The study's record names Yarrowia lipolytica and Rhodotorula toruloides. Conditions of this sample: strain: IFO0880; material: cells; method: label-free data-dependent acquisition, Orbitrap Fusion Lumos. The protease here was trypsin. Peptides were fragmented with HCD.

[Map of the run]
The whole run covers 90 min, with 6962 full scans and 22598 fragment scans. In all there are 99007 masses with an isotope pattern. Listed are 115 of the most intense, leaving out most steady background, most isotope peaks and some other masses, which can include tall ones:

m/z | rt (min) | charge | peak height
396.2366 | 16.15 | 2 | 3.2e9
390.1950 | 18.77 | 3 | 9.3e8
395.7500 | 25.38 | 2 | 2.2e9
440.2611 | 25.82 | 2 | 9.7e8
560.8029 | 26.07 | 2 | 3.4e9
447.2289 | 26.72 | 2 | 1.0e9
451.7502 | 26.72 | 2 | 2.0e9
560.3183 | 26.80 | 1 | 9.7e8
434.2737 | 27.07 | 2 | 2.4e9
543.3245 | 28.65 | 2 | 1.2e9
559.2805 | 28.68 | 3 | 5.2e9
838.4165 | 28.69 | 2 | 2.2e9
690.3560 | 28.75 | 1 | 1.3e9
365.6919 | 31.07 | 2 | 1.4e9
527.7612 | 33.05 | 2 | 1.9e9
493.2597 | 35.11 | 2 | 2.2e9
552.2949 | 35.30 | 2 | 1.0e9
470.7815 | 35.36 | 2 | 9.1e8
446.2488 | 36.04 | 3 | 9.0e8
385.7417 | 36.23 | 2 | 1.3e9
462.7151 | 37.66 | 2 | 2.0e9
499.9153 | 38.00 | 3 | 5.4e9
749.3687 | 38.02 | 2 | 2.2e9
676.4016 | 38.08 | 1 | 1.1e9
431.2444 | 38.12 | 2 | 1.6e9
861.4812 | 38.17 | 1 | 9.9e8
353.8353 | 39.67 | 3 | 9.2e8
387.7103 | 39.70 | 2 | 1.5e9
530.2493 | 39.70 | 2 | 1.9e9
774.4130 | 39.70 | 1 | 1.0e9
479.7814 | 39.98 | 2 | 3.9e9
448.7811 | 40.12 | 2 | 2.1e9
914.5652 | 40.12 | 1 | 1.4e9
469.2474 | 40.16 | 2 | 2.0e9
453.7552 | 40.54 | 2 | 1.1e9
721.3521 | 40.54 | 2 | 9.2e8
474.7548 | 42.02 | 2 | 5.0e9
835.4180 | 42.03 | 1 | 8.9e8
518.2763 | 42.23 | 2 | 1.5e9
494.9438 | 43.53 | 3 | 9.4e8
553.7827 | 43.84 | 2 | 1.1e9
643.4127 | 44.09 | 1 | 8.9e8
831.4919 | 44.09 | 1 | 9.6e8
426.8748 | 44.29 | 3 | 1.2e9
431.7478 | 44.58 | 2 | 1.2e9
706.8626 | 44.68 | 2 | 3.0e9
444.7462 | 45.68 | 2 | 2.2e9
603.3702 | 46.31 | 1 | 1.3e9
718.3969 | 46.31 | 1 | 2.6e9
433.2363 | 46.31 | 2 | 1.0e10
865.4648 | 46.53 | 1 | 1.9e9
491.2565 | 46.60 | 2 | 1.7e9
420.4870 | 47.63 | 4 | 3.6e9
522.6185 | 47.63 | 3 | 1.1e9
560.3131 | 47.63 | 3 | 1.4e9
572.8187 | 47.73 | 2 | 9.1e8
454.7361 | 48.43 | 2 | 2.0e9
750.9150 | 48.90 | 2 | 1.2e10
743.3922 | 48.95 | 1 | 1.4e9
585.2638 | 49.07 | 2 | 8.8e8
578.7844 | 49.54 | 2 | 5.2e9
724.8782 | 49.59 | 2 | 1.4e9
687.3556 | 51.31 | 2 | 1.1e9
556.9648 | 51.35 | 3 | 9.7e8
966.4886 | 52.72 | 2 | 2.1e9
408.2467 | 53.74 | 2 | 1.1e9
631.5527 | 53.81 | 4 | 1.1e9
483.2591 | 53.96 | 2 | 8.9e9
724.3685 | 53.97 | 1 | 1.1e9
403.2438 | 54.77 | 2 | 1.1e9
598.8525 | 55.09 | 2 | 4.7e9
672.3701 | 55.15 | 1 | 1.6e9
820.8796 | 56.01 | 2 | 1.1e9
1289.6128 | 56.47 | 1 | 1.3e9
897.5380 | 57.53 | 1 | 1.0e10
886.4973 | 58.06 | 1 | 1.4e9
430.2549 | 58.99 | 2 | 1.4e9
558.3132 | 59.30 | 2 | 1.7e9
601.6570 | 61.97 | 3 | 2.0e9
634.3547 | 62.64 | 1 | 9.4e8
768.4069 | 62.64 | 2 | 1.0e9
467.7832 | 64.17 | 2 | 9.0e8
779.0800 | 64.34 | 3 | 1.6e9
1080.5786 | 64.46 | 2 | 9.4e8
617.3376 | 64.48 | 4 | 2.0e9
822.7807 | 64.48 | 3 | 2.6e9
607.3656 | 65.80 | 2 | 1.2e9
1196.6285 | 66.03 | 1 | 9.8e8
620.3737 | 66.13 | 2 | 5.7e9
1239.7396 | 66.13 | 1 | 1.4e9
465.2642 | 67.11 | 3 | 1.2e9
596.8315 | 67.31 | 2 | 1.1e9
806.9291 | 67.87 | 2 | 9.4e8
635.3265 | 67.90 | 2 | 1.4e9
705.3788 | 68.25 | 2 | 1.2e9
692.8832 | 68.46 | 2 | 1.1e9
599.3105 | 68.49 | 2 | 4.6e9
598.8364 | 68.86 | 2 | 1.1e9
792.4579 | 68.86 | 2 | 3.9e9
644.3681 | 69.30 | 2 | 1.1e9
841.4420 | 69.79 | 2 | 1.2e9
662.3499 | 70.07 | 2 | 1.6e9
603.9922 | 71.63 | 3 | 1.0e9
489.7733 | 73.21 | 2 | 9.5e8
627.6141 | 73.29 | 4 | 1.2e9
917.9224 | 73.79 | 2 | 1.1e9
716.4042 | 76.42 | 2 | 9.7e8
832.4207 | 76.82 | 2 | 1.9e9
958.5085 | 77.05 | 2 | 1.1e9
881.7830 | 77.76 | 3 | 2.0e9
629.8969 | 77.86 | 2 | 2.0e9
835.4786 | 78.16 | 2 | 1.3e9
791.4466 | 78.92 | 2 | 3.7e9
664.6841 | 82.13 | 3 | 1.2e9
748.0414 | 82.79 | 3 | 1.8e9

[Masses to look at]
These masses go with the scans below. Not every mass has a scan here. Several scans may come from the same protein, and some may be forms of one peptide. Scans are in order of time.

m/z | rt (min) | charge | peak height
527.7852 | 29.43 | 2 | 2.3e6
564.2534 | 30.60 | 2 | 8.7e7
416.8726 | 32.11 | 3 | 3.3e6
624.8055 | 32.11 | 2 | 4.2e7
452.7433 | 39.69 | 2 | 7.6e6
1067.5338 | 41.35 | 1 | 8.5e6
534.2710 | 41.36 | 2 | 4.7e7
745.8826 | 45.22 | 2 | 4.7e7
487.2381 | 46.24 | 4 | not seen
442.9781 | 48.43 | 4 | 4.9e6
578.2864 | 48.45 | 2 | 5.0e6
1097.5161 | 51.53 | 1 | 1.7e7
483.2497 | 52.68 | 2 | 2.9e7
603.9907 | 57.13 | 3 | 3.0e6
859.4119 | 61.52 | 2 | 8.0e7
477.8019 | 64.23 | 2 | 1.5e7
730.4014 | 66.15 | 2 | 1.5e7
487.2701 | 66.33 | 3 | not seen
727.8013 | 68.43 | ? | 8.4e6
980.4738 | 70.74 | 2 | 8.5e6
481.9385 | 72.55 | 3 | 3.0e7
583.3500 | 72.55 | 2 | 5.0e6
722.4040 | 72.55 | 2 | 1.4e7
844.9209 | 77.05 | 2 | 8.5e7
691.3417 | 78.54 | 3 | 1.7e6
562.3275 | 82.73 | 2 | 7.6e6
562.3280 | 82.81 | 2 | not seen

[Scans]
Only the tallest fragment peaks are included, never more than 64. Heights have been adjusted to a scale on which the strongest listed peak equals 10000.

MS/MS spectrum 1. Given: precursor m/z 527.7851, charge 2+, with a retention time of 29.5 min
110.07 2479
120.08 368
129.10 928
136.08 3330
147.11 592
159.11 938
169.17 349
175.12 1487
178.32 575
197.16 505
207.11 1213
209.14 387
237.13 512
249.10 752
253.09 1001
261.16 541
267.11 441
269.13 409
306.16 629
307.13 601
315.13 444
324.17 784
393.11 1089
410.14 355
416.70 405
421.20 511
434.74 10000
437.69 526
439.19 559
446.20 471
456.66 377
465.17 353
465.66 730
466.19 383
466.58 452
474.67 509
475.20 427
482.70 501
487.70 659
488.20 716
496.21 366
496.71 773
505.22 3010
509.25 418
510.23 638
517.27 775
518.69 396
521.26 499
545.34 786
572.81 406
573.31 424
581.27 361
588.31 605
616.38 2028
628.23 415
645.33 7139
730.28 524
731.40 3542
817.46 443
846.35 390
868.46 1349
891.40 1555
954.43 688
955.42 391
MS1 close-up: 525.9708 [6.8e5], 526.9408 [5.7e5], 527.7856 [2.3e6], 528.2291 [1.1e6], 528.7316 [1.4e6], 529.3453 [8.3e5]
Best hit: SVHDAASVLR
Certainty: 0.99
Protein: RHTO0S01e16578g1_1 (RHTO0S_01e16578g, A0A061AF50)
Fragment ions:
175.12: y1
545.34: y5
616.38: y6
731.40: y7
868.46: y8
434.74: y8^2
324.17: b3
439.19: b4
510.23: b5
581.27: b6
306.16: b3-18
159.11: a2
110.07: imm H

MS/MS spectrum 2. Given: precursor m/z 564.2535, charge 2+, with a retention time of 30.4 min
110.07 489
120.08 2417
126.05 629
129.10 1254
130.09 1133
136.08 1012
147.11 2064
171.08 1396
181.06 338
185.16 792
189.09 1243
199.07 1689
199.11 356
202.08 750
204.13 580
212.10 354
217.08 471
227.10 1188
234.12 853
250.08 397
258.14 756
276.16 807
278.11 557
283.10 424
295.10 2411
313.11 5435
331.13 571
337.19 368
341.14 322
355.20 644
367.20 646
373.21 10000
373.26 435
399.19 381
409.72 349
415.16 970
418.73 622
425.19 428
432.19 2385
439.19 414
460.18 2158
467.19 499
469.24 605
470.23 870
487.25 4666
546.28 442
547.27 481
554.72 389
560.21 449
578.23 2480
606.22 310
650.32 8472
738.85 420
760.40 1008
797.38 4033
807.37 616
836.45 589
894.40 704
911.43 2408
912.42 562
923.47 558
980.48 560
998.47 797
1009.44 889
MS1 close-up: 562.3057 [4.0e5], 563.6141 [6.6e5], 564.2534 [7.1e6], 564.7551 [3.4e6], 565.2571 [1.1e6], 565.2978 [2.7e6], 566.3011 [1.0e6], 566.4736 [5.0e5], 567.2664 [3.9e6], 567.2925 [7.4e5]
Best hit: ESNFYNPEK
Certainty: 0.99
Protein: Clathrin heavy chain (FGENESH: predicted gene_5.177, A0A0K3CHW1)
Fragment ions:
147.11: y1
276.16: y2
373.21: y3
487.25: y4
650.32: y5
797.38: y6
399.19: y6^2
911.43: y7
998.47: y8
217.08: b2
331.13: b3
129.10: y1-18
130.09: y1-17
258.14: y2-18
355.20: y3-18
469.24: y4-18
470.23: y4-17
894.40: y7-17
199.07: b2-18
313.11: b3-18
460.18: b4-18
189.09: a2
202.08: internal SN
212.10: internal NP
227.10: internal PE
278.11: internal YN
120.08: imm F
136.08: imm Y

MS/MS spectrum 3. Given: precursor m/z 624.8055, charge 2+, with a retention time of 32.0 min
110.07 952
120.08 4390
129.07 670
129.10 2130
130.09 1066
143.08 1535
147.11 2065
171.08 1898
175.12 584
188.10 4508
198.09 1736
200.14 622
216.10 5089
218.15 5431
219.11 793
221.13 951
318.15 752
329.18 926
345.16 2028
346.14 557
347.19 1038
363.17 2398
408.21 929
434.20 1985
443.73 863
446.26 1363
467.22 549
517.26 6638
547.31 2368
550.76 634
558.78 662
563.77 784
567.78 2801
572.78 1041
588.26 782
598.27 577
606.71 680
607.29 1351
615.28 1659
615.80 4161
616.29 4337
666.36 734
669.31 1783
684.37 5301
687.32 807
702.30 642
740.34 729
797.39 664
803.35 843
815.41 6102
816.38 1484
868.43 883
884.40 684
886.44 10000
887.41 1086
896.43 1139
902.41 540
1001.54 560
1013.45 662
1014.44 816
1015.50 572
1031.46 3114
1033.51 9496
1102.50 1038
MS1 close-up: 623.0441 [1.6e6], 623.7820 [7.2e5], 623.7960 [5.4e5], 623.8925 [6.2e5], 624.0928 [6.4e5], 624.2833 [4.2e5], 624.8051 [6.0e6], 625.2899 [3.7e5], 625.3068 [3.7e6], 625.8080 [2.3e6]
Best hit: NTFAMHTVEAK
Certainty: 0.99
Protein: Amine oxidase (AAT19DRAFT_13959, A0A2T0AA97)
Fragment ions:
147.11: y1
218.15: y2
347.19: y3
446.26: y4
547.31: y5
684.37: y6
815.41: y7
408.21: y7^2
886.44: y8
443.73: y8^2
1033.51: y9
517.26: y9^2
567.78: y10^2
216.10: b2
363.17: b3
434.20: b4
702.30: b6
803.35: b7
902.41: b8
1031.46: b9
1102.50: b10
129.10: y1-18
130.09: y1-17
200.14: y2-18
329.18: y3-18
666.36: y6-18
797.39: y7-18
868.43: y8-18
1015.50: y9-18
558.78: y10-18^2
198.09: b2-18
345.16: b3-18
346.14: b3-17
884.40: b8-18
1013.45: b9-18
1014.44: b9-17
188.10: a2
615.80: p-18^2
616.29: p-17^2
219.11: internal FA
467.22: internal HTVE
110.07: imm H
120.08: imm F

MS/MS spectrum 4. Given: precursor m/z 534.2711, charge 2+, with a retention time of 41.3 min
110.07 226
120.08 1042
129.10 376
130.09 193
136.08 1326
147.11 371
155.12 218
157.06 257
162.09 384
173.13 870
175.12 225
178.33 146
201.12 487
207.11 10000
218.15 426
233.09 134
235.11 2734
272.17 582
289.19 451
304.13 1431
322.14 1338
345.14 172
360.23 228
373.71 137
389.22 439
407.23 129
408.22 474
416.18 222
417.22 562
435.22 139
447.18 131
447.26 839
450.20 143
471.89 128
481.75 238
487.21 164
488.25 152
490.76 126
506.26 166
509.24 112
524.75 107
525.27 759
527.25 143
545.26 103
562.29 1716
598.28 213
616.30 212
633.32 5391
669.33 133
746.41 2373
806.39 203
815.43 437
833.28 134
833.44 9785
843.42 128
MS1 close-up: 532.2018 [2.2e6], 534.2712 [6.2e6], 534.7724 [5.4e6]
Best hit: SFSLADSAAAK
Certainty: 0.99
Protein: SUI1 domain-containing protein (FGENESH: predicted gene_13.81, A0A0K3CPL3)
Fragment ions:
147.11: y1
218.15: y2
289.19: y3
360.23: y4
447.26: y5
562.29: y6
633.32: y7
746.41: y8
373.71: y8^2
833.44: y9
417.22: y9^2
490.76: y10^2
235.11: b2
322.14: b3
435.22: b4
506.26: b5
129.10: y1-18
130.09: y1-17
201.12: y2-17
545.26: y6-17
616.30: y7-17
815.43: y9-18
408.22: y9-18^2
481.75: y10-18^2
304.13: b3-18
488.25: b5-18
207.11: a2
407.23: a4
525.27: p-18^2
345.14: internal ADSA
120.08: imm F

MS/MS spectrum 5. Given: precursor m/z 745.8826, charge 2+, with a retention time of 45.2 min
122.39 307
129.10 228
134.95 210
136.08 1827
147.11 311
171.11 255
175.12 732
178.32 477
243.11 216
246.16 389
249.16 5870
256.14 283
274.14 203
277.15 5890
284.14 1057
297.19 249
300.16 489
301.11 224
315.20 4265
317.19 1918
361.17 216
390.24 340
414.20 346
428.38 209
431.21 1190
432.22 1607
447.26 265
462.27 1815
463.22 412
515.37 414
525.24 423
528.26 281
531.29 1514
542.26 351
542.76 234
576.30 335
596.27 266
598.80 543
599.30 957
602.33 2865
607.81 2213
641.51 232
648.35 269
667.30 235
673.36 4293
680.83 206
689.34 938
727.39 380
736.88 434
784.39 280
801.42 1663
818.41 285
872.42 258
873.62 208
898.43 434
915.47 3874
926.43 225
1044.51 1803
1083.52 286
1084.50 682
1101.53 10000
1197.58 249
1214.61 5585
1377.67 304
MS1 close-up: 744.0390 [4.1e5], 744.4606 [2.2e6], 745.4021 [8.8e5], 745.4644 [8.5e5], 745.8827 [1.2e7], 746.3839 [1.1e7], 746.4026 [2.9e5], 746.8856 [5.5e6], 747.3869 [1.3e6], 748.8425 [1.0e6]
Best hit: IYLGENQAAVDAAR
Certainty: 0.99
Protein: Clathrin heavy chain (FGENESH: predicted gene_5.177, A0A0K3CHW1)
Fragment ions:
175.12: y1
246.16: y2
317.19: y3
432.22: y4
531.29: y5
602.33: y6
673.36: y7
801.42: y8
915.47: y9
1044.51: y10
1101.53: y11
1214.61: y12
607.81: y12^2
1377.67: y13
689.34: y13^2
277.15: b2
390.24: b3
447.26: b4
576.30: b5
818.41: b7
784.39: y8-17
898.43: y9-17
1083.52: y11-18
1084.50: y11-17
542.26: y11-18^2
542.76: y11-17^2
1197.58: y12-17
598.80: y12-18^2
599.30: y12-17^2
680.83: y13-17^2
872.42: b8-17
249.16: a2
736.88: p-18^2
171.11: internal LG
243.11: internal NQ
300.16: internal LGE
301.11: internal GEN
414.20: internal LGEN
463.22: internal YLGE
136.08: imm Y

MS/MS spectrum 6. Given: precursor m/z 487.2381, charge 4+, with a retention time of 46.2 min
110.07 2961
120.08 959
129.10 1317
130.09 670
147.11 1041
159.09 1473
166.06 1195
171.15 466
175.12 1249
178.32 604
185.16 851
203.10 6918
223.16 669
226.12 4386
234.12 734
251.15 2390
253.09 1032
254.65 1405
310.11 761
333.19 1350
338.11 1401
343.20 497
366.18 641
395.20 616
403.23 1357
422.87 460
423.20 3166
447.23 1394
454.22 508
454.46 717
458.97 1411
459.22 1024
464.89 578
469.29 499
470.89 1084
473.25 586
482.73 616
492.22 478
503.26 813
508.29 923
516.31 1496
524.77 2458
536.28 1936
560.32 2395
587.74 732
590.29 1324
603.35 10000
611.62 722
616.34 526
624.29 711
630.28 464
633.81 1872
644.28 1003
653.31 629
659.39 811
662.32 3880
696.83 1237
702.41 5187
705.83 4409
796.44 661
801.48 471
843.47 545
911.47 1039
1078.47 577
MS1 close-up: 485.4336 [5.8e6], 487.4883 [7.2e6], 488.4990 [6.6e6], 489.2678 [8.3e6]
Best hit: IHDGLSGSMHDHVLNWK
Certainty: 0.99
Protein: Amine oxidase (AAT19DRAFT_13959, A0A2T0AA97)
Fragment ions:
147.11: y1
333.19: y2
447.23: y3
560.32: y4
659.39: y5
796.44: y6
911.47: y7
524.77: y8^2
590.29: y9^2
633.81: y10^2
422.87: y10^3
662.32: y11^2
705.83: y12^2
470.89: y12^3
611.62: y16^3
458.97: y16^4
251.15: b2
366.18: b3
423.20: b4
536.28: b5
644.28: b12^2
129.10: y1-18
130.09: y1-17
653.31: y11-18^2
696.83: y12-18^2
223.16: a2
395.20: a4
508.29: a5
482.73: p-18^4
253.09: internal HD
310.11: internal HDG
110.07: imm H
159.09: imm W
459.22: y16^4 iso1

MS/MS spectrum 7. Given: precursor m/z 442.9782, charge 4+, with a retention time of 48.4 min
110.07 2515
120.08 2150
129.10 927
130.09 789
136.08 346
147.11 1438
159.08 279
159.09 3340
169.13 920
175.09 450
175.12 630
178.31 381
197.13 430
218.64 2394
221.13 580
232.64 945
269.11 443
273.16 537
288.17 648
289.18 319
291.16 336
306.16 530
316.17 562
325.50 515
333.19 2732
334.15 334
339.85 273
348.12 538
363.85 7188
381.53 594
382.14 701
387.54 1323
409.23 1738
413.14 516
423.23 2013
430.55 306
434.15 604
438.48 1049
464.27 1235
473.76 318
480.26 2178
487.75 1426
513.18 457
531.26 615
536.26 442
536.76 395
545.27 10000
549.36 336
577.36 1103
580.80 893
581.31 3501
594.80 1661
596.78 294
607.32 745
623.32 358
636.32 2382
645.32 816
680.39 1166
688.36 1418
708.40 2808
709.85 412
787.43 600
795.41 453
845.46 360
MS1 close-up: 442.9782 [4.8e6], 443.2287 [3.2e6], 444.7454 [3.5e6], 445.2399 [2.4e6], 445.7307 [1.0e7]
Best hit: VRAHLMHEDVTFWK
Certainty: 0.99
Protein: Clathrin heavy chain (FGENESH: predicted gene_5.177, A0A0K3CHW1)
Fragment ions:
147.11: y1
333.19: y2
480.26: y3
581.31: y4
291.16: y4^2
795.41: y6
531.26: y8^2
596.78: y9^2
464.27: b4
232.64: b4^2
577.36: b5
289.18: b5^2
708.40: b6
845.46: b7
423.23: b7^2
487.75: b8^2
325.50: b8^3
545.27: b9^2
363.85: b9^3
594.80: b10^2
645.32: b11^2
430.55: b11^3
129.10: y1-18
130.09: y1-17
316.17: y2-17
120.08: b2-17^2
536.26: b9-18^2
536.76: b9-17^2
636.32: b11-18^2
709.85: b12-18^2
549.36: a5
438.48: p-18^4
269.11: internal MH
306.16: internal FW-28
334.15: internal FW
382.14: internal HED
513.18: internal MHED
110.07: imm H
159.09: imm W

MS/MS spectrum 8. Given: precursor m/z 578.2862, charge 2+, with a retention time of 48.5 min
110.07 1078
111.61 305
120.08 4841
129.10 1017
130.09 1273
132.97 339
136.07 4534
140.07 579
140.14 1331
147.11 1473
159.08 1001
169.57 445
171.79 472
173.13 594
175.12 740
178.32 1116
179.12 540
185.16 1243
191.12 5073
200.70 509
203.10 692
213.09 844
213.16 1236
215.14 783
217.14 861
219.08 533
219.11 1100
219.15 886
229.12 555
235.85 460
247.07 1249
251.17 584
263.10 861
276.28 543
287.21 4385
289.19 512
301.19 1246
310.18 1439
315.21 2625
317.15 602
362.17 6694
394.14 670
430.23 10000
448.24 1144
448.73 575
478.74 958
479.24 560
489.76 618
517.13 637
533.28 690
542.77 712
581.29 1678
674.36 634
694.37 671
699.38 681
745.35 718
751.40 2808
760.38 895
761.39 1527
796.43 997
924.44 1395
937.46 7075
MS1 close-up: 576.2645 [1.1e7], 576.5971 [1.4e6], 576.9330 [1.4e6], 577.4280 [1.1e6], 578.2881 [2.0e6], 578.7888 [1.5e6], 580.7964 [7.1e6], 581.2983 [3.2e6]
Best hit: AFDAGLYEAAK
Certainty: 0.99
Protein: Clathrin heavy chain (FGENESH: predicted gene_5.177, A0A0K3CHW1)
Fragment ions:
147.11: y1
289.19: y3
581.29: y5
694.37: y6
751.40: y7
937.46: y9
542.77: y10^2
219.11: b2
129.10: y1-18
130.09: y1-17
191.12: a2
120.08: imm F
136.07: imm Y

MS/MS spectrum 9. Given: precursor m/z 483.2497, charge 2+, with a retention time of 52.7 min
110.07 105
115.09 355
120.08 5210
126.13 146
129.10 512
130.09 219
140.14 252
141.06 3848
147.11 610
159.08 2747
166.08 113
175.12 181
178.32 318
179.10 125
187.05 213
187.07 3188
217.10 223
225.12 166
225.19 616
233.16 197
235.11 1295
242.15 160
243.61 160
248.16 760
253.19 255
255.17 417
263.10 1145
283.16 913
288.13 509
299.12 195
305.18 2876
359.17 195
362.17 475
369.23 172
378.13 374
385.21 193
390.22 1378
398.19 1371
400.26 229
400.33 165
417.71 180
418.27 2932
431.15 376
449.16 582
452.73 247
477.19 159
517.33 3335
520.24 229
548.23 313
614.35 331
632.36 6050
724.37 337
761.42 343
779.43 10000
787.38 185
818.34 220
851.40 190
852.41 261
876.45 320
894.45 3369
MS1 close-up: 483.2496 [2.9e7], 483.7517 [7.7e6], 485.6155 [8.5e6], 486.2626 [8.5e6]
Best hit: ADFDVLGTK
Certainty: 0.99
Protein: Amine oxidase (AAT19DRAFT_13959, A0A2T0AA97)
Fragment ions:
147.11: y1
248.16: y2
305.18: y3
418.27: y4
517.33: y5
632.36: y6
779.43: y7
390.22: y7^2
894.45: y8
187.07: b2
449.16: b4
548.23: b5
129.10: y1-18
130.09: y1-17
400.26: y4-18
614.35: y6-18
761.42: y7-18
876.45: y8-18
431.15: b4-18
159.08: a2
520.24: a5
235.11: internal DF-28
263.10: internal DF
362.17: internal FDV
378.13: internal DFD
477.19: internal DFDV
120.08: imm F

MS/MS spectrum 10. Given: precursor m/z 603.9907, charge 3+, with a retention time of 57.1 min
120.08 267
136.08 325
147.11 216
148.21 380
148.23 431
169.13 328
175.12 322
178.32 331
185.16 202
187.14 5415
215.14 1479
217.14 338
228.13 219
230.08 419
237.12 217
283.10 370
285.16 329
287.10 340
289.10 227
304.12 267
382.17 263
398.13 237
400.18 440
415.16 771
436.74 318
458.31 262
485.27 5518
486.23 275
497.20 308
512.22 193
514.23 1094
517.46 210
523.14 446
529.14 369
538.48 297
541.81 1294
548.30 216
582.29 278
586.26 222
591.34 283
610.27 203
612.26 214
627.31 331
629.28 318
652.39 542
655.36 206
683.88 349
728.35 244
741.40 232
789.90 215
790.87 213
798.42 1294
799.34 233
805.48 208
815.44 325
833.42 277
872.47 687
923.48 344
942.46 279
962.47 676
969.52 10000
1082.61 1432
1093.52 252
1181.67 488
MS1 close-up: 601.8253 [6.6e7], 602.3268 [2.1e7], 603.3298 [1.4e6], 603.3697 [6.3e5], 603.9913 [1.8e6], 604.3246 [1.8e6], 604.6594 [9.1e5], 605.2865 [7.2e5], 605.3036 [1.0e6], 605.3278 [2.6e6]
Best hit: unassigned

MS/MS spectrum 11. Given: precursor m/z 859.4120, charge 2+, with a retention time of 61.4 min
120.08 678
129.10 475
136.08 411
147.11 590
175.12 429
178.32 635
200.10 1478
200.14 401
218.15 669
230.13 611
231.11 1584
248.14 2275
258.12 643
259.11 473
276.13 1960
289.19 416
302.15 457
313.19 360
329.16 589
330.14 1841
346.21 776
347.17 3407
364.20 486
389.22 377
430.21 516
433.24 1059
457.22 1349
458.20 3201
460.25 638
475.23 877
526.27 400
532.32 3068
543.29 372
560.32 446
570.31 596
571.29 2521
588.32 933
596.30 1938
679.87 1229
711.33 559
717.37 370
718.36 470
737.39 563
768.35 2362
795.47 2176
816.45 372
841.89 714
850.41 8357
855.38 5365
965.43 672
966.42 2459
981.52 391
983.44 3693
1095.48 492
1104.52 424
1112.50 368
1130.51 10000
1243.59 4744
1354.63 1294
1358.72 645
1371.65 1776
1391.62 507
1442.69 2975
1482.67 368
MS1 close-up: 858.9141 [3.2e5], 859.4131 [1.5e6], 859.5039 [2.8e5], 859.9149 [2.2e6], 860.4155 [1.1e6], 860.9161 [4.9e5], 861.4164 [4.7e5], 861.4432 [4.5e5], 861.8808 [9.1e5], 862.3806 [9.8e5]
Best hit: QFAQLFQSGDYSGAAK
Certainty: 0.99
Protein: Clathrin heavy chain (FGENESH: predicted gene_5.177, A0A0K3CHW1)
Fragment ions:
147.11: y1
218.15: y2
289.19: y3
346.21: y4
433.24: y5
596.30: y6
711.33: y7
768.35: y8
855.38: y9
983.44: y10
1130.51: y11
1243.59: y12
1371.65: y13
1442.69: y14
276.13: b2
347.17: b3
475.23: b4
588.32: b5
129.10: y1-18
200.14: y2-18
965.43: y10-18
966.42: y10-17
1112.50: y11-18
258.12: b2-18
259.11: b2-17
329.16: b3-18
330.14: b3-17
457.22: b4-18
458.20: b4-17
570.31: b5-18
571.29: b5-17
717.37: b6-18
718.36: b6-17
1104.52: b10-18
1482.67: b14-18
248.14: a2
560.32: a5
850.41: p-18^2
200.10: internal AQ
313.19: internal AQL
389.22: internal QLF
460.25: internal FAQL
120.08: imm F
136.08: imm Y

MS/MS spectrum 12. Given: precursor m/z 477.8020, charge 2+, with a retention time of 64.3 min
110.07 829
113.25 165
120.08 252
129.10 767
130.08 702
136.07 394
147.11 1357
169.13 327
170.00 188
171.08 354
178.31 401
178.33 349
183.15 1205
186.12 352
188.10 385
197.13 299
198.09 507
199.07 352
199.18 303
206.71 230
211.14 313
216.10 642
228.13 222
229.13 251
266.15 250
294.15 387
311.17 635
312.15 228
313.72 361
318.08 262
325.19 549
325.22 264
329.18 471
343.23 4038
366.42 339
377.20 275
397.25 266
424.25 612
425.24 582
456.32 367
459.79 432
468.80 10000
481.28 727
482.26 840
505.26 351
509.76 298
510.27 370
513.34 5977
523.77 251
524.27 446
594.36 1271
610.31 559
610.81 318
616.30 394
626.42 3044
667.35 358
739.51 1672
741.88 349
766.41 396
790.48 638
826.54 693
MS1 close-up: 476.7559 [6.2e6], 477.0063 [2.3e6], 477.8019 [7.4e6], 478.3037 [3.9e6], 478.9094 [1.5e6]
Best hit: QSILGLPVK
Certainty: 0.99
Protein: BY PROTMAP: gi|472587140|gb|EMS24639.1| clock controlled protein [Rhodosporidium toruloides NP11] gi|647394674|emb|CDR35907.1| RHTO0S01e09890g1_1 [Rhodosporidium toruloides] (FGENESH: predicted gene_2.449, A0A0K3C6W6)
Fragment ions:
147.11: y1
343.23: y3
456.32: y4
513.34: y5
626.42: y6
313.72: y6^2
739.51: y7
826.54: y8
216.10: b2
329.18: b3
129.10: y1-18
130.08: y1-17
325.22: y3-18
198.09: b2-18
199.07: b2-17
311.17: b3-18
312.15: b3-17
424.25: b4-18
425.24: b4-17
481.28: b5-18
482.26: b5-17
594.36: b6-18
790.48: b8-18
188.10: a2
468.80: p-18^2
169.13: internal PV-28
183.15: internal LP-28
197.13: internal PV
211.14: internal LP

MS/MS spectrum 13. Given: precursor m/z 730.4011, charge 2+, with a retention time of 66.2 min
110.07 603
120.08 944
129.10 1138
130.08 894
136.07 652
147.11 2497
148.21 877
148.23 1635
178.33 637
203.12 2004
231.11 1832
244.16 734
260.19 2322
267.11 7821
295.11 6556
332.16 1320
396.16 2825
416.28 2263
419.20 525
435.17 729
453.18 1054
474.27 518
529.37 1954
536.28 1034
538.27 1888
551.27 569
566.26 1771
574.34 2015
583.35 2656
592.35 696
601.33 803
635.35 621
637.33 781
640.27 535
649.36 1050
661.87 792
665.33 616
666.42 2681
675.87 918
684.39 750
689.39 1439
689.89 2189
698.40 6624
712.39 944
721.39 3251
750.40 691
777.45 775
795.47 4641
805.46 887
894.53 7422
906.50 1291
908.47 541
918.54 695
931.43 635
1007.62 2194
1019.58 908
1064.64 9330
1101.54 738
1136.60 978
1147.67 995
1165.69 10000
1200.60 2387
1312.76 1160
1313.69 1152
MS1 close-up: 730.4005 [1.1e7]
Best hit: M[Oxidation]FTGLVEHLGVIK
Certainty: 0.99
Protein: Riboflavin synthase (AAT19DRAFT_12495, A0A2T0AGE6)
Fragment ions:
147.11: y1
260.19: y2
416.28: y4
529.37: y5
666.42: y6
795.47: y7
894.53: y8
1007.62: y9
1064.64: y10
1165.69: y11
583.35: y11^2
1312.76: y12
295.11: b2
396.16: b3
453.18: b4
566.26: b5
665.33: b6
931.43: b8
551.27: b10^2
1200.60: b11
1313.69: b12
129.10: y1-18
130.08: y1-17
777.45: y7-18
1147.67: y11-18
574.34: y11-18^2
231.11: b2-64
332.16: b3-64
435.17: b4-18
601.33: b6-64
1136.60: b11-64
267.11: a2
538.27: a5
698.40: p-64^2
721.39: p-18^2
110.07: imm H
120.08: imm F

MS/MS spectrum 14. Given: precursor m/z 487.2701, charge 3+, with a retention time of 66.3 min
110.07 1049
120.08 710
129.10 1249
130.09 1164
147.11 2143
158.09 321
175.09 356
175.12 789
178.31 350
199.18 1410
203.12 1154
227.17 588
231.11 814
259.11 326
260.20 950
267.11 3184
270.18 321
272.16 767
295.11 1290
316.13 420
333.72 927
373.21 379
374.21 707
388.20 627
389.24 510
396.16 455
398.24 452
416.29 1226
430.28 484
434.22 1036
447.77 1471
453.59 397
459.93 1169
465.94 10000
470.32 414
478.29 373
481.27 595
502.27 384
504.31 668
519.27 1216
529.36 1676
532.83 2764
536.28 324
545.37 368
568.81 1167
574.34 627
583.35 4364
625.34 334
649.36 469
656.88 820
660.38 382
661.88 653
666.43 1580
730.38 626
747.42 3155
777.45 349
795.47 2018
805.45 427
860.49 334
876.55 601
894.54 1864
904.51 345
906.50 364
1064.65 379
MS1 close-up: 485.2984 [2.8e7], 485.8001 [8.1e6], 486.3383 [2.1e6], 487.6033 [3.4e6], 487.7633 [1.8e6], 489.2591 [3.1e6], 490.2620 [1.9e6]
The same neutral mass as scan 13, in a different charge state and at about the same time. Recurring here: that scan's y2, y4, y5, y6, y7, y8, y10 and y11^2.
Best hit: M[Oxidation]FTGLVEHLGVIK
Certainty: 0.99
Protein: Riboflavin synthase (AAT19DRAFT_12495, A0A2T0AGE6)
Fragment ions:
147.11: y1
260.20: y2
416.29: y4
529.36: y5
666.43: y6
333.72: y6^2
795.47: y7
398.24: y7^2
894.54: y8
447.77: y8^2
504.31: y9^2
1064.65: y10
532.83: y10^2
583.35: y11^2
656.88: y12^2
295.11: b2
396.16: b3
129.10: y1-18
130.09: y1-17
389.24: y7-18^2
574.34: y11-18^2
231.11: b2-64
502.27: b5-64
730.38: b7-64
267.11: a2
465.94: p-64^3
481.27: p-18^3
270.18: internal GLV
272.16: internal TGL
110.07: imm H
120.08: imm F

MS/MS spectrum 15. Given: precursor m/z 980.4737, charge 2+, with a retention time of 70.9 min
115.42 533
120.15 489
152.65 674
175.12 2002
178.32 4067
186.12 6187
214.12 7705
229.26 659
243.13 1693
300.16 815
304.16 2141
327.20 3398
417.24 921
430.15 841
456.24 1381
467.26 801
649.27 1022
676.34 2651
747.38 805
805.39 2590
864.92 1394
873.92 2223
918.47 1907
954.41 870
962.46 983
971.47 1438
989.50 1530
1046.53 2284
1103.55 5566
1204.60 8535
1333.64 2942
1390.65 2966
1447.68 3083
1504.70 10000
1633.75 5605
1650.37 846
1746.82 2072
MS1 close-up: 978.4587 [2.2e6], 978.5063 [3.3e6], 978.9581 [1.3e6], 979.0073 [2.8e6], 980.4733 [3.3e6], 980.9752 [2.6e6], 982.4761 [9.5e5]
Best hit: NVLEGGGETGGALEQMIER
Certainty: 0.99
Protein: Riboflavin synthase (AAT19DRAFT_12495, A0A2T0AGE6)
Fragment ions:
175.12: y1
304.16: y2
417.24: y3
676.34: y5
805.39: y6
918.47: y7
989.50: y8
1046.53: y9
1103.55: y10
1204.60: y11
1333.64: y12
1390.65: y13
1447.68: y14
1504.70: y15
1633.75: y16
1746.82: y17
873.92: y17^2
214.12: b2
327.20: b3
456.24: b4
864.92: y17-18^2
954.41: b11-17
186.12: a2
971.47: p-18^2
243.13: internal LE

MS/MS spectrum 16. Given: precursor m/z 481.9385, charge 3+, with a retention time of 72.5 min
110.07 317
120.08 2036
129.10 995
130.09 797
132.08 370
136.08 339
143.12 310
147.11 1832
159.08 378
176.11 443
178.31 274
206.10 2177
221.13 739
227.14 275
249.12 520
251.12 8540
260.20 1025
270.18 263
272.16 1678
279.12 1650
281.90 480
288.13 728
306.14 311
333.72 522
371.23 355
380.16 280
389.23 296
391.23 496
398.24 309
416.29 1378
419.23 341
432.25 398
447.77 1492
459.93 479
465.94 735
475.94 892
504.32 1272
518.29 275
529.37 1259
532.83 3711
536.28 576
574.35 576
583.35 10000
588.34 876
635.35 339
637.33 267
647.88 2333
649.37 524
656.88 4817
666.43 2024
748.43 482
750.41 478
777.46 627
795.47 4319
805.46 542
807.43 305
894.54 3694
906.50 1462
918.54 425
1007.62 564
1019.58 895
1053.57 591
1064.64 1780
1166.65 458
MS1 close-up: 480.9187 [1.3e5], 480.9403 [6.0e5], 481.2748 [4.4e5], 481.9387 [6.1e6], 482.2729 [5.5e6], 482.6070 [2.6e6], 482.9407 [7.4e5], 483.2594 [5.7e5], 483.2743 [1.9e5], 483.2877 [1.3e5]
Compared with scan 13, this peptide measures about 15.99 Da lighter. Recurring here: that scan's y4, y5, y6, y7, y8, y9, y10 and y11^2. Moved by the same mass: that scan's b2 to 279.12, b3 to 380.16.
Best hit: MFTGLVEHLGVIK
Certainty: 0.99
Protein: Riboflavin synthase (AAT19DRAFT_12495, A0A2T0AGE6)
Fragment ions:
147.11: y1
260.20: y2
416.29: y4
529.37: y5
666.43: y6
333.72: y6^2
795.47: y7
398.24: y7^2
894.54: y8
447.77: y8^2
1007.62: y9
504.32: y9^2
1064.64: y10
532.83: y10^2
583.35: y11^2
656.88: y12^2
279.12: b2
380.16: b3
129.10: y1-18
130.09: y1-17
777.46: y7-18
389.23: y7-18^2
574.35: y11-18^2
647.88: y12-18^2
251.12: a2
475.94: p-18^3
159.08: internal TG
221.13: internal FT-28
249.12: internal FT
270.18: internal GLV
272.16: internal TGL
288.13: internal FTG-18
306.14: internal FTG
371.23: internal TGLV
419.23: internal FTGL
110.07: imm H
120.08: imm F

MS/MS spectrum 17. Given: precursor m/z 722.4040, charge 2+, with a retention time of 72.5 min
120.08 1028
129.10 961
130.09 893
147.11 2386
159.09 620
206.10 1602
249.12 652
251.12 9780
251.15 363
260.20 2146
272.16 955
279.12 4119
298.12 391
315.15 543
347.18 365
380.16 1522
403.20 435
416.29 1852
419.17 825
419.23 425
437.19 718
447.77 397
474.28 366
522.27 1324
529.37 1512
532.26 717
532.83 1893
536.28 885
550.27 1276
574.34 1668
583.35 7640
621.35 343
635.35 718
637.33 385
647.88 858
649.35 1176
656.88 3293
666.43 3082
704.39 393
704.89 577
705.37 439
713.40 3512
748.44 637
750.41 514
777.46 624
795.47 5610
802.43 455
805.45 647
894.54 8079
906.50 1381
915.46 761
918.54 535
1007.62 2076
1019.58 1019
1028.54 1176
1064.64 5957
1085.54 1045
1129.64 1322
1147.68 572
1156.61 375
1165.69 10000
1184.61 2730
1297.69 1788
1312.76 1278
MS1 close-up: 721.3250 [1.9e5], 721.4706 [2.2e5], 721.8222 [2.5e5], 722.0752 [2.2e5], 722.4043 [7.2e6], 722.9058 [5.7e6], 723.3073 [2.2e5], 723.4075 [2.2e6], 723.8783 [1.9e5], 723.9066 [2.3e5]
Same neutral mass as scan 16, in a different charge state and at about the same time. The peaks in common include that scan's y7, y8, y8^2, y9, y10, y10^2, y11^2 and y12^2.
Best hit: MFTGLVEHLGVIK
Certainty: 0.99
Protein: Riboflavin synthase (AAT19DRAFT_12495, A0A2T0AGE6)
Fragment ions:
147.11: y1
260.20: y2
416.29: y4
529.37: y5
666.43: y6
795.47: y7
894.54: y8
447.77: y8^2
1007.62: y9
1064.64: y10
532.83: y10^2
1165.69: y11
583.35: y11^2
1312.76: y12
656.88: y12^2
279.12: b2
380.16: b3
437.19: b4
550.27: b5
1085.54: b10
1184.61: b11
1297.69: b12
649.35: b12^2
129.10: y1-18
130.09: y1-17
777.46: y7-18
1147.68: y11-18
574.34: y11-18^2
647.88: y12-18^2
419.17: b4-18
532.26: b5-18
251.12: a2
522.27: a5
1156.61: a11
713.40: p-18^2
249.12: internal FT
251.15: internal HL
272.16: internal TGL
419.23: internal FTGL
120.08: imm F

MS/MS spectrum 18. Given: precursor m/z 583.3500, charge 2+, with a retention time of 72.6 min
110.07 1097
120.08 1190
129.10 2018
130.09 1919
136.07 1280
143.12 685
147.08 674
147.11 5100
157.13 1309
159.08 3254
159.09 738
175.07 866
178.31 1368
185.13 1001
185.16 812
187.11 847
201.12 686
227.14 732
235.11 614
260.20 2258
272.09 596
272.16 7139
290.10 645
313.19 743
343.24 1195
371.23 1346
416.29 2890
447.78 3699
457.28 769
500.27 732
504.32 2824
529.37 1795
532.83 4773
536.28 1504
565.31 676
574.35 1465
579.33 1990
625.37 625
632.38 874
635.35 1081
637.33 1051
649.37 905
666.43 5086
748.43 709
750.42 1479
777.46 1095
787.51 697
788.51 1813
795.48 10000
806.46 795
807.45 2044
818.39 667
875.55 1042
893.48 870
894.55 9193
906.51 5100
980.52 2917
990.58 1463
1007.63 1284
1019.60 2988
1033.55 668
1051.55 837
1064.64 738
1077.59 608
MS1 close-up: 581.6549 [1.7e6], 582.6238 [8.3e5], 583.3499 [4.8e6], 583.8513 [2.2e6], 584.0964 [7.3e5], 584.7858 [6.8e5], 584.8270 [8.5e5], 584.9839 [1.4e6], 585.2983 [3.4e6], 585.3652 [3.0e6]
Compared with scan 17, the neutral mass is about 278.11 Da lighter. The two peak together, so the shorter may have broken off the longer in the ion source. The peaks in common include that scan's y5, y6, y7, y8, y8^2, y9, y10 and y10^2. Moved by the same mass: that scan's b4 to 159.08 (b2 here), b5 to 272.16 (b3 here), b10 to 807.45 (b8 here), b11 to 906.51 (b9 here), b12 to 1019.60 (b10 here).
Best hit: TGLVEHLGVIK
Certainty: 0.99
Protein: Riboflavin synthase (AAT19DRAFT_12495, A0A2T0AGE6)
Fragment ions:
147.11: y1
260.20: y2
416.29: y4
529.37: y5
666.43: y6
795.48: y7
894.55: y8
447.78: y8^2
1007.63: y9
504.32: y9^2
1064.64: y10
532.83: y10^2
159.08: b2
272.16: b3
371.23: b4
500.27: b5
637.33: b6
750.42: b7
807.45: b8
906.51: b9
1019.60: b10
129.10: y1-18
130.09: y1-17
777.46: y7-18
343.24: a4
574.35: p-18^2
110.07: imm H

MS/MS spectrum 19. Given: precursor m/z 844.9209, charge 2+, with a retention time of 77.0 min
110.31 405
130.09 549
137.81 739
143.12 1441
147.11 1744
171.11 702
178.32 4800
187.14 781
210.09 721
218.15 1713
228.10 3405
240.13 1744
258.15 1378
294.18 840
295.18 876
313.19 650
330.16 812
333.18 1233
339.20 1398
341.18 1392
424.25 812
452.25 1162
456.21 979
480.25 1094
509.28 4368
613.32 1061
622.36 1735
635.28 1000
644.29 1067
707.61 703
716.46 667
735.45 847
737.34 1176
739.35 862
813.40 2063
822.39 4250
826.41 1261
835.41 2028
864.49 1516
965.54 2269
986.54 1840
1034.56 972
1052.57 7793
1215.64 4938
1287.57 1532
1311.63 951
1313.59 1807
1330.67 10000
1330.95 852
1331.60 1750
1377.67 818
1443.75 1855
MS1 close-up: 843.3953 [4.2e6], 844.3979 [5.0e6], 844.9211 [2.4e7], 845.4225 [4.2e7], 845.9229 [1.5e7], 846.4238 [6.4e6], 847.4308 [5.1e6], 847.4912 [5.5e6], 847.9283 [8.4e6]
Best hit: GSTIDYSTELIGSAFK
Certainty: 0.99
Protein: RHTO0S02e13828g1_1 (RHTO0S_02e13828g, A0A061ARK7)
Fragment ions:
147.11: y1
294.18: y2
452.25: y4
509.28: y5
622.36: y6
735.45: y7
864.49: y8
965.54: y9
1052.57: y10
1215.64: y11
1330.67: y12
1443.75: y13
130.09: y1-17
1034.56: y10-18
228.10: b3-18
341.18: b4-18
456.21: b5-18
1377.67: b14-18
143.12: internal IG-28
171.11: internal IG
240.13: internal IGS-18
258.15: internal IGS

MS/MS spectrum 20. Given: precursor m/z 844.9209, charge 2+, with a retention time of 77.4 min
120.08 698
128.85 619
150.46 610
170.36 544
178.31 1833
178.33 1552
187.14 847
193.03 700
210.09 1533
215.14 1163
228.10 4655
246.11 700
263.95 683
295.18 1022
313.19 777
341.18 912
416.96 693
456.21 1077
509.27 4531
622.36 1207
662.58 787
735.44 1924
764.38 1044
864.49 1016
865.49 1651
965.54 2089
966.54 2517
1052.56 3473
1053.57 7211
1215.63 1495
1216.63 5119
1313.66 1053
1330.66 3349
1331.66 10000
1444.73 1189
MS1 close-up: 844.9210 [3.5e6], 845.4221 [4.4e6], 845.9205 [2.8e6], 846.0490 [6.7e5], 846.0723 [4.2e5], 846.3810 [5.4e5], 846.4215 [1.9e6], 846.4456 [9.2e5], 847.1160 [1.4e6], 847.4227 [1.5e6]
Same precursor as scan 19 and at about the same time. The peaks in common include that scan's y5, y6, y7, y8, y9, y10, y11 and y12.
Best hit: GSTIDYSTELIGSAFK
Certainty: 0.99
Protein: RHTO0S02e13828g1_1 (RHTO0S_02e13828g, A0A061ARK7)
Fragment ions:
509.27: y5
622.36: y6
735.44: y7
864.49: y8
965.54: y9
1052.56: y10
1215.63: y11
1330.66: y12
246.11: b3
764.38: y14-17^2
228.10: b3-18
341.18: b4-18
456.21: b5-18
215.14: internal TI
120.08: imm F
966.54: y9 iso1

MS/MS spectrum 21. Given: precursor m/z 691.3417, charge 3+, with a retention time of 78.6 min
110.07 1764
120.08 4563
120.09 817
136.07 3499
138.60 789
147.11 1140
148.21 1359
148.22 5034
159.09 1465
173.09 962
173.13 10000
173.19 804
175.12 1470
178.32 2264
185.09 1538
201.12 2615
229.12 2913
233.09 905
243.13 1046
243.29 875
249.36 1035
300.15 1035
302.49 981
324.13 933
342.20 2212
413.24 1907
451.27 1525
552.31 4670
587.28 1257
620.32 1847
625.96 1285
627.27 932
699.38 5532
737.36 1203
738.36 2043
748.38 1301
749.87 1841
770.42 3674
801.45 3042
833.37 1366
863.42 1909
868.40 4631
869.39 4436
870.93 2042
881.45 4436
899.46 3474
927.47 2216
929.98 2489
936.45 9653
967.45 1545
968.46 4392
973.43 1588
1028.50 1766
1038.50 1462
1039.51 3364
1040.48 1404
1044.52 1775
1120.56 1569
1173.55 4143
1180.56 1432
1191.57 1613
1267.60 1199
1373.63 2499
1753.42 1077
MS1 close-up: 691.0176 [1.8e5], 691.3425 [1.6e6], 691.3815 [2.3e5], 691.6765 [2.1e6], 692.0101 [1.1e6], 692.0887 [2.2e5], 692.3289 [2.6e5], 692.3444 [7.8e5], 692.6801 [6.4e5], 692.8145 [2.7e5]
Best hit: SIMIEHGLYEEAFTLYR
Certainty: 0.99
Protein: Clathrin heavy chain (FGENESH: predicted gene_5.177, A0A0K3CHW1)
Fragment ions:
175.12: y1
451.27: y3
552.31: y4
699.38: y5
770.42: y6
899.46: y7
1028.50: y8
1191.57: y9
749.87: y12^2
870.93: y14^2
936.45: y15^2
201.12: b2
881.45: b8
1044.52: b9
1173.55: b10
587.28: b10^2
1373.63: b12
173.13: a2
243.13: internal IE
324.13: internal EHG
110.07: imm H
120.08: imm F
136.07: imm Y

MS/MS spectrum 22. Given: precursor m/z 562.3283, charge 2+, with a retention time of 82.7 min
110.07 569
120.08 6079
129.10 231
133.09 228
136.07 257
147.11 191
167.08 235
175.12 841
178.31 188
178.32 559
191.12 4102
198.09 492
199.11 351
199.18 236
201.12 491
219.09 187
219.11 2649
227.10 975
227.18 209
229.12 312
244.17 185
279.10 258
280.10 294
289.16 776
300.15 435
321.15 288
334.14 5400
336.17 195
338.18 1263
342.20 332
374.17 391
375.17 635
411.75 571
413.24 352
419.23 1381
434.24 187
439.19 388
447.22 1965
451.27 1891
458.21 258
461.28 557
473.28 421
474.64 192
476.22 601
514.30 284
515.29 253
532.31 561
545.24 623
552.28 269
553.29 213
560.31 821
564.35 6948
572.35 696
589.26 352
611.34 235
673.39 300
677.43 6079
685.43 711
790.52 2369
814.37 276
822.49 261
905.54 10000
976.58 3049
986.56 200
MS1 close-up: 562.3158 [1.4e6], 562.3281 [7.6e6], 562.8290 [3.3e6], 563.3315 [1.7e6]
Best hit: FADLILLYR
Certainty: 0.99
Protein: Uncharacterized protein (AAT19DRAFT_10877, A0A2S9ZY88)
Fragment ions:
175.12: y1
338.18: y2
451.27: y3
564.35: y4
677.43: y5
790.52: y6
905.54: y7
976.58: y8
219.11: b2
334.14: b3
447.22: b4
560.31: b5
673.39: b6
321.15: y2-17
434.24: y3-17
191.12: a2
419.23: a4
532.31: a5
199.18: internal LI-28
201.12: internal DL-28
227.18: internal LI
229.12: internal DL
300.15: internal ADL
342.20: internal DLI
413.24: internal ADLI
120.08: imm F
136.07: imm Y

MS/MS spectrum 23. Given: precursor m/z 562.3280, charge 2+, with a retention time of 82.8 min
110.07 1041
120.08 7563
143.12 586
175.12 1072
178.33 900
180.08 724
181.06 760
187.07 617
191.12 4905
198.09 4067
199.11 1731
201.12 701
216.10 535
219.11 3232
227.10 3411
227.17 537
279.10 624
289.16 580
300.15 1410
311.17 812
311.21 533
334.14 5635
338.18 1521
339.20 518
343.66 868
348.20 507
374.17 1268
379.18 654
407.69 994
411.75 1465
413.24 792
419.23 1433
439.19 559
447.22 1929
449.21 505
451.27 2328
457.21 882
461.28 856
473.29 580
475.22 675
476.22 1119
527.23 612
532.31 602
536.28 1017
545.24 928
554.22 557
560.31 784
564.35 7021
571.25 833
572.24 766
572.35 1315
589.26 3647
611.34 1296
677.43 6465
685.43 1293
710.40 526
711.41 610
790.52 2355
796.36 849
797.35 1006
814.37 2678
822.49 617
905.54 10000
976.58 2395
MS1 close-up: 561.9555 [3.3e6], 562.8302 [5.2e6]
The same precursor as scan 22 and at about the same time. The peaks in common include scan 22's y1, y2, y3, y4, y5, y6, y7 and y8.
Best hit: FADLILLYR
Certainty: 0.99
Protein: Uncharacterized protein (AAT19DRAFT_10877, A0A2S9ZY88)
Fragment ions:
175.12: y1
338.18: y2
451.27: y3
564.35: y4
677.43: y5
790.52: y6
905.54: y7
976.58: y8
219.11: b2
334.14: b3
447.22: b4
560.31: b5
191.12: a2
419.23: a4
532.31: a5
187.07: internal AD
227.17: internal LI
300.15: internal ADL
413.24: internal ADLI
120.08: imm F

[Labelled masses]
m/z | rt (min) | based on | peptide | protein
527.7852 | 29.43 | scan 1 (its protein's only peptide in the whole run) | SVHDAASVLR | RHTO0S01e16578g1_1 (A0A061AF50) (rests on one peptide)
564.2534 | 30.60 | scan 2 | ESNFYNPEK | Clathrin heavy chain (A0A0K3CHW1)
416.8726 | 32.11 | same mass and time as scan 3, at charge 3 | NTFAMHTVEAK | Amine oxidase (A0A2T0AA97)
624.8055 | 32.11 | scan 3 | NTFAMHTVEAK | Amine oxidase (A0A2T0AA97)
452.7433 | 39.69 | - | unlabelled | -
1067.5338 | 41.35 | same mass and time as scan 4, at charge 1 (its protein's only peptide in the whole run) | SFSLADSAAAK | SUI1 domain-containing protein (A0A0K3CPL3) (rests on one peptide)
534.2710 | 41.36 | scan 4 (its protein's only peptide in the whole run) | SFSLADSAAAK | SUI1 domain-containing protein (A0A0K3CPL3) (rests on one peptide)
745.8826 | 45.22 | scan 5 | IYLGENQAAVDAAR | Clathrin heavy chain (A0A0K3CHW1)
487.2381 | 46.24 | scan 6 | IHDGLSGSMHDHVLNWK | Amine oxidase (A0A2T0AA97)
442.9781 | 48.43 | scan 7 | VRAHLMHEDVTFWK | Clathrin heavy chain (A0A0K3CHW1)
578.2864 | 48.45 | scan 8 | AFDAGLYEAAK | Clathrin heavy chain (A0A0K3CHW1)
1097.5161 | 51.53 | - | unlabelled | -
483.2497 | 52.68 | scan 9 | ADFDVLGTK | Amine oxidase (A0A2T0AA97)
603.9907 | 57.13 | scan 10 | unlabelled | -
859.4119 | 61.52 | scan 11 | QFAQLFQSGDYSGAAK | Clathrin heavy chain (A0A0K3CHW1)
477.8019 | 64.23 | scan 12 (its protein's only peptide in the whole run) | QSILGLPVK | BY PROTMAP: gi|472587140|gb|EMS24639.1| clock controlled protein [Rhodosporidium toruloides NP11] gi|647394674|emb|CDR35907.1| RHTO0S01e09890g1_1 [Rhodosporidium toruloides] (A0A0K3C6W6) (rests on one peptide)
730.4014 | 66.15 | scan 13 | M[Oxidation]FTGLVEHLGVIK | Riboflavin synthase (A0A2T0AGE6)
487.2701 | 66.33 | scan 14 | M[Oxidation]FTGLVEHLGVIK | Riboflavin synthase (A0A2T0AGE6)
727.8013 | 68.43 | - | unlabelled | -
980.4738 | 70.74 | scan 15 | NVLEGGGETGGALEQMIER | Riboflavin synthase (A0A2T0AGE6)
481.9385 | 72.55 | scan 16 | MFTGLVEHLGVIK | Riboflavin synthase (A0A2T0AGE6)
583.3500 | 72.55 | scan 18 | TGLVEHLGVIK | Riboflavin synthase (A0A2T0AGE6)
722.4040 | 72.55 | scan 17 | MFTGLVEHLGVIK | Riboflavin synthase (A0A2T0AGE6)
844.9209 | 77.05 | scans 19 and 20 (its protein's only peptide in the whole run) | GSTIDYSTELIGSAFK | RHTO0S02e13828g1_1 (A0A061ARK7) (rests on one peptide)
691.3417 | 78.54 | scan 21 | SIMIEHGLYEEAFTLYR | Clathrin heavy chain (A0A0K3CHW1)
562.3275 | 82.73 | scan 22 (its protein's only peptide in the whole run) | FADLILLYR | Uncharacterized protein (A0A2S9ZY88) (rests on one peptide)
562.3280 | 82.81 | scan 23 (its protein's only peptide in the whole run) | FADLILLYR | Uncharacterized protein (A0A2S9ZY88) (rests on one peptide)

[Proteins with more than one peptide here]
- Scans 2, 5, 7, 8, 11 and 21: 6 peptides of Clathrin heavy chain (FGENESH: predicted gene_5.177, A0A0K3CHW1). These scans cover residues 98-111, 379-394, 763-771, 1070-1086, 1218-1228 and 1245-1258 of its 1662 residues.
- Scans 3, 6 and 9: 3 peptides of Amine oxidase (AAT19DRAFT_13959, A0A2T0AA97). These scans cover residues 517-553 of its 795 residues.
- Scans 13, 14, 15, 16, 17 and 18: 3 peptides of Riboflavin synthase (AAT19DRAFT_12495, A0A2T0AGE6). These scans cover residues 1-13 and 214-232 of its 246 residues.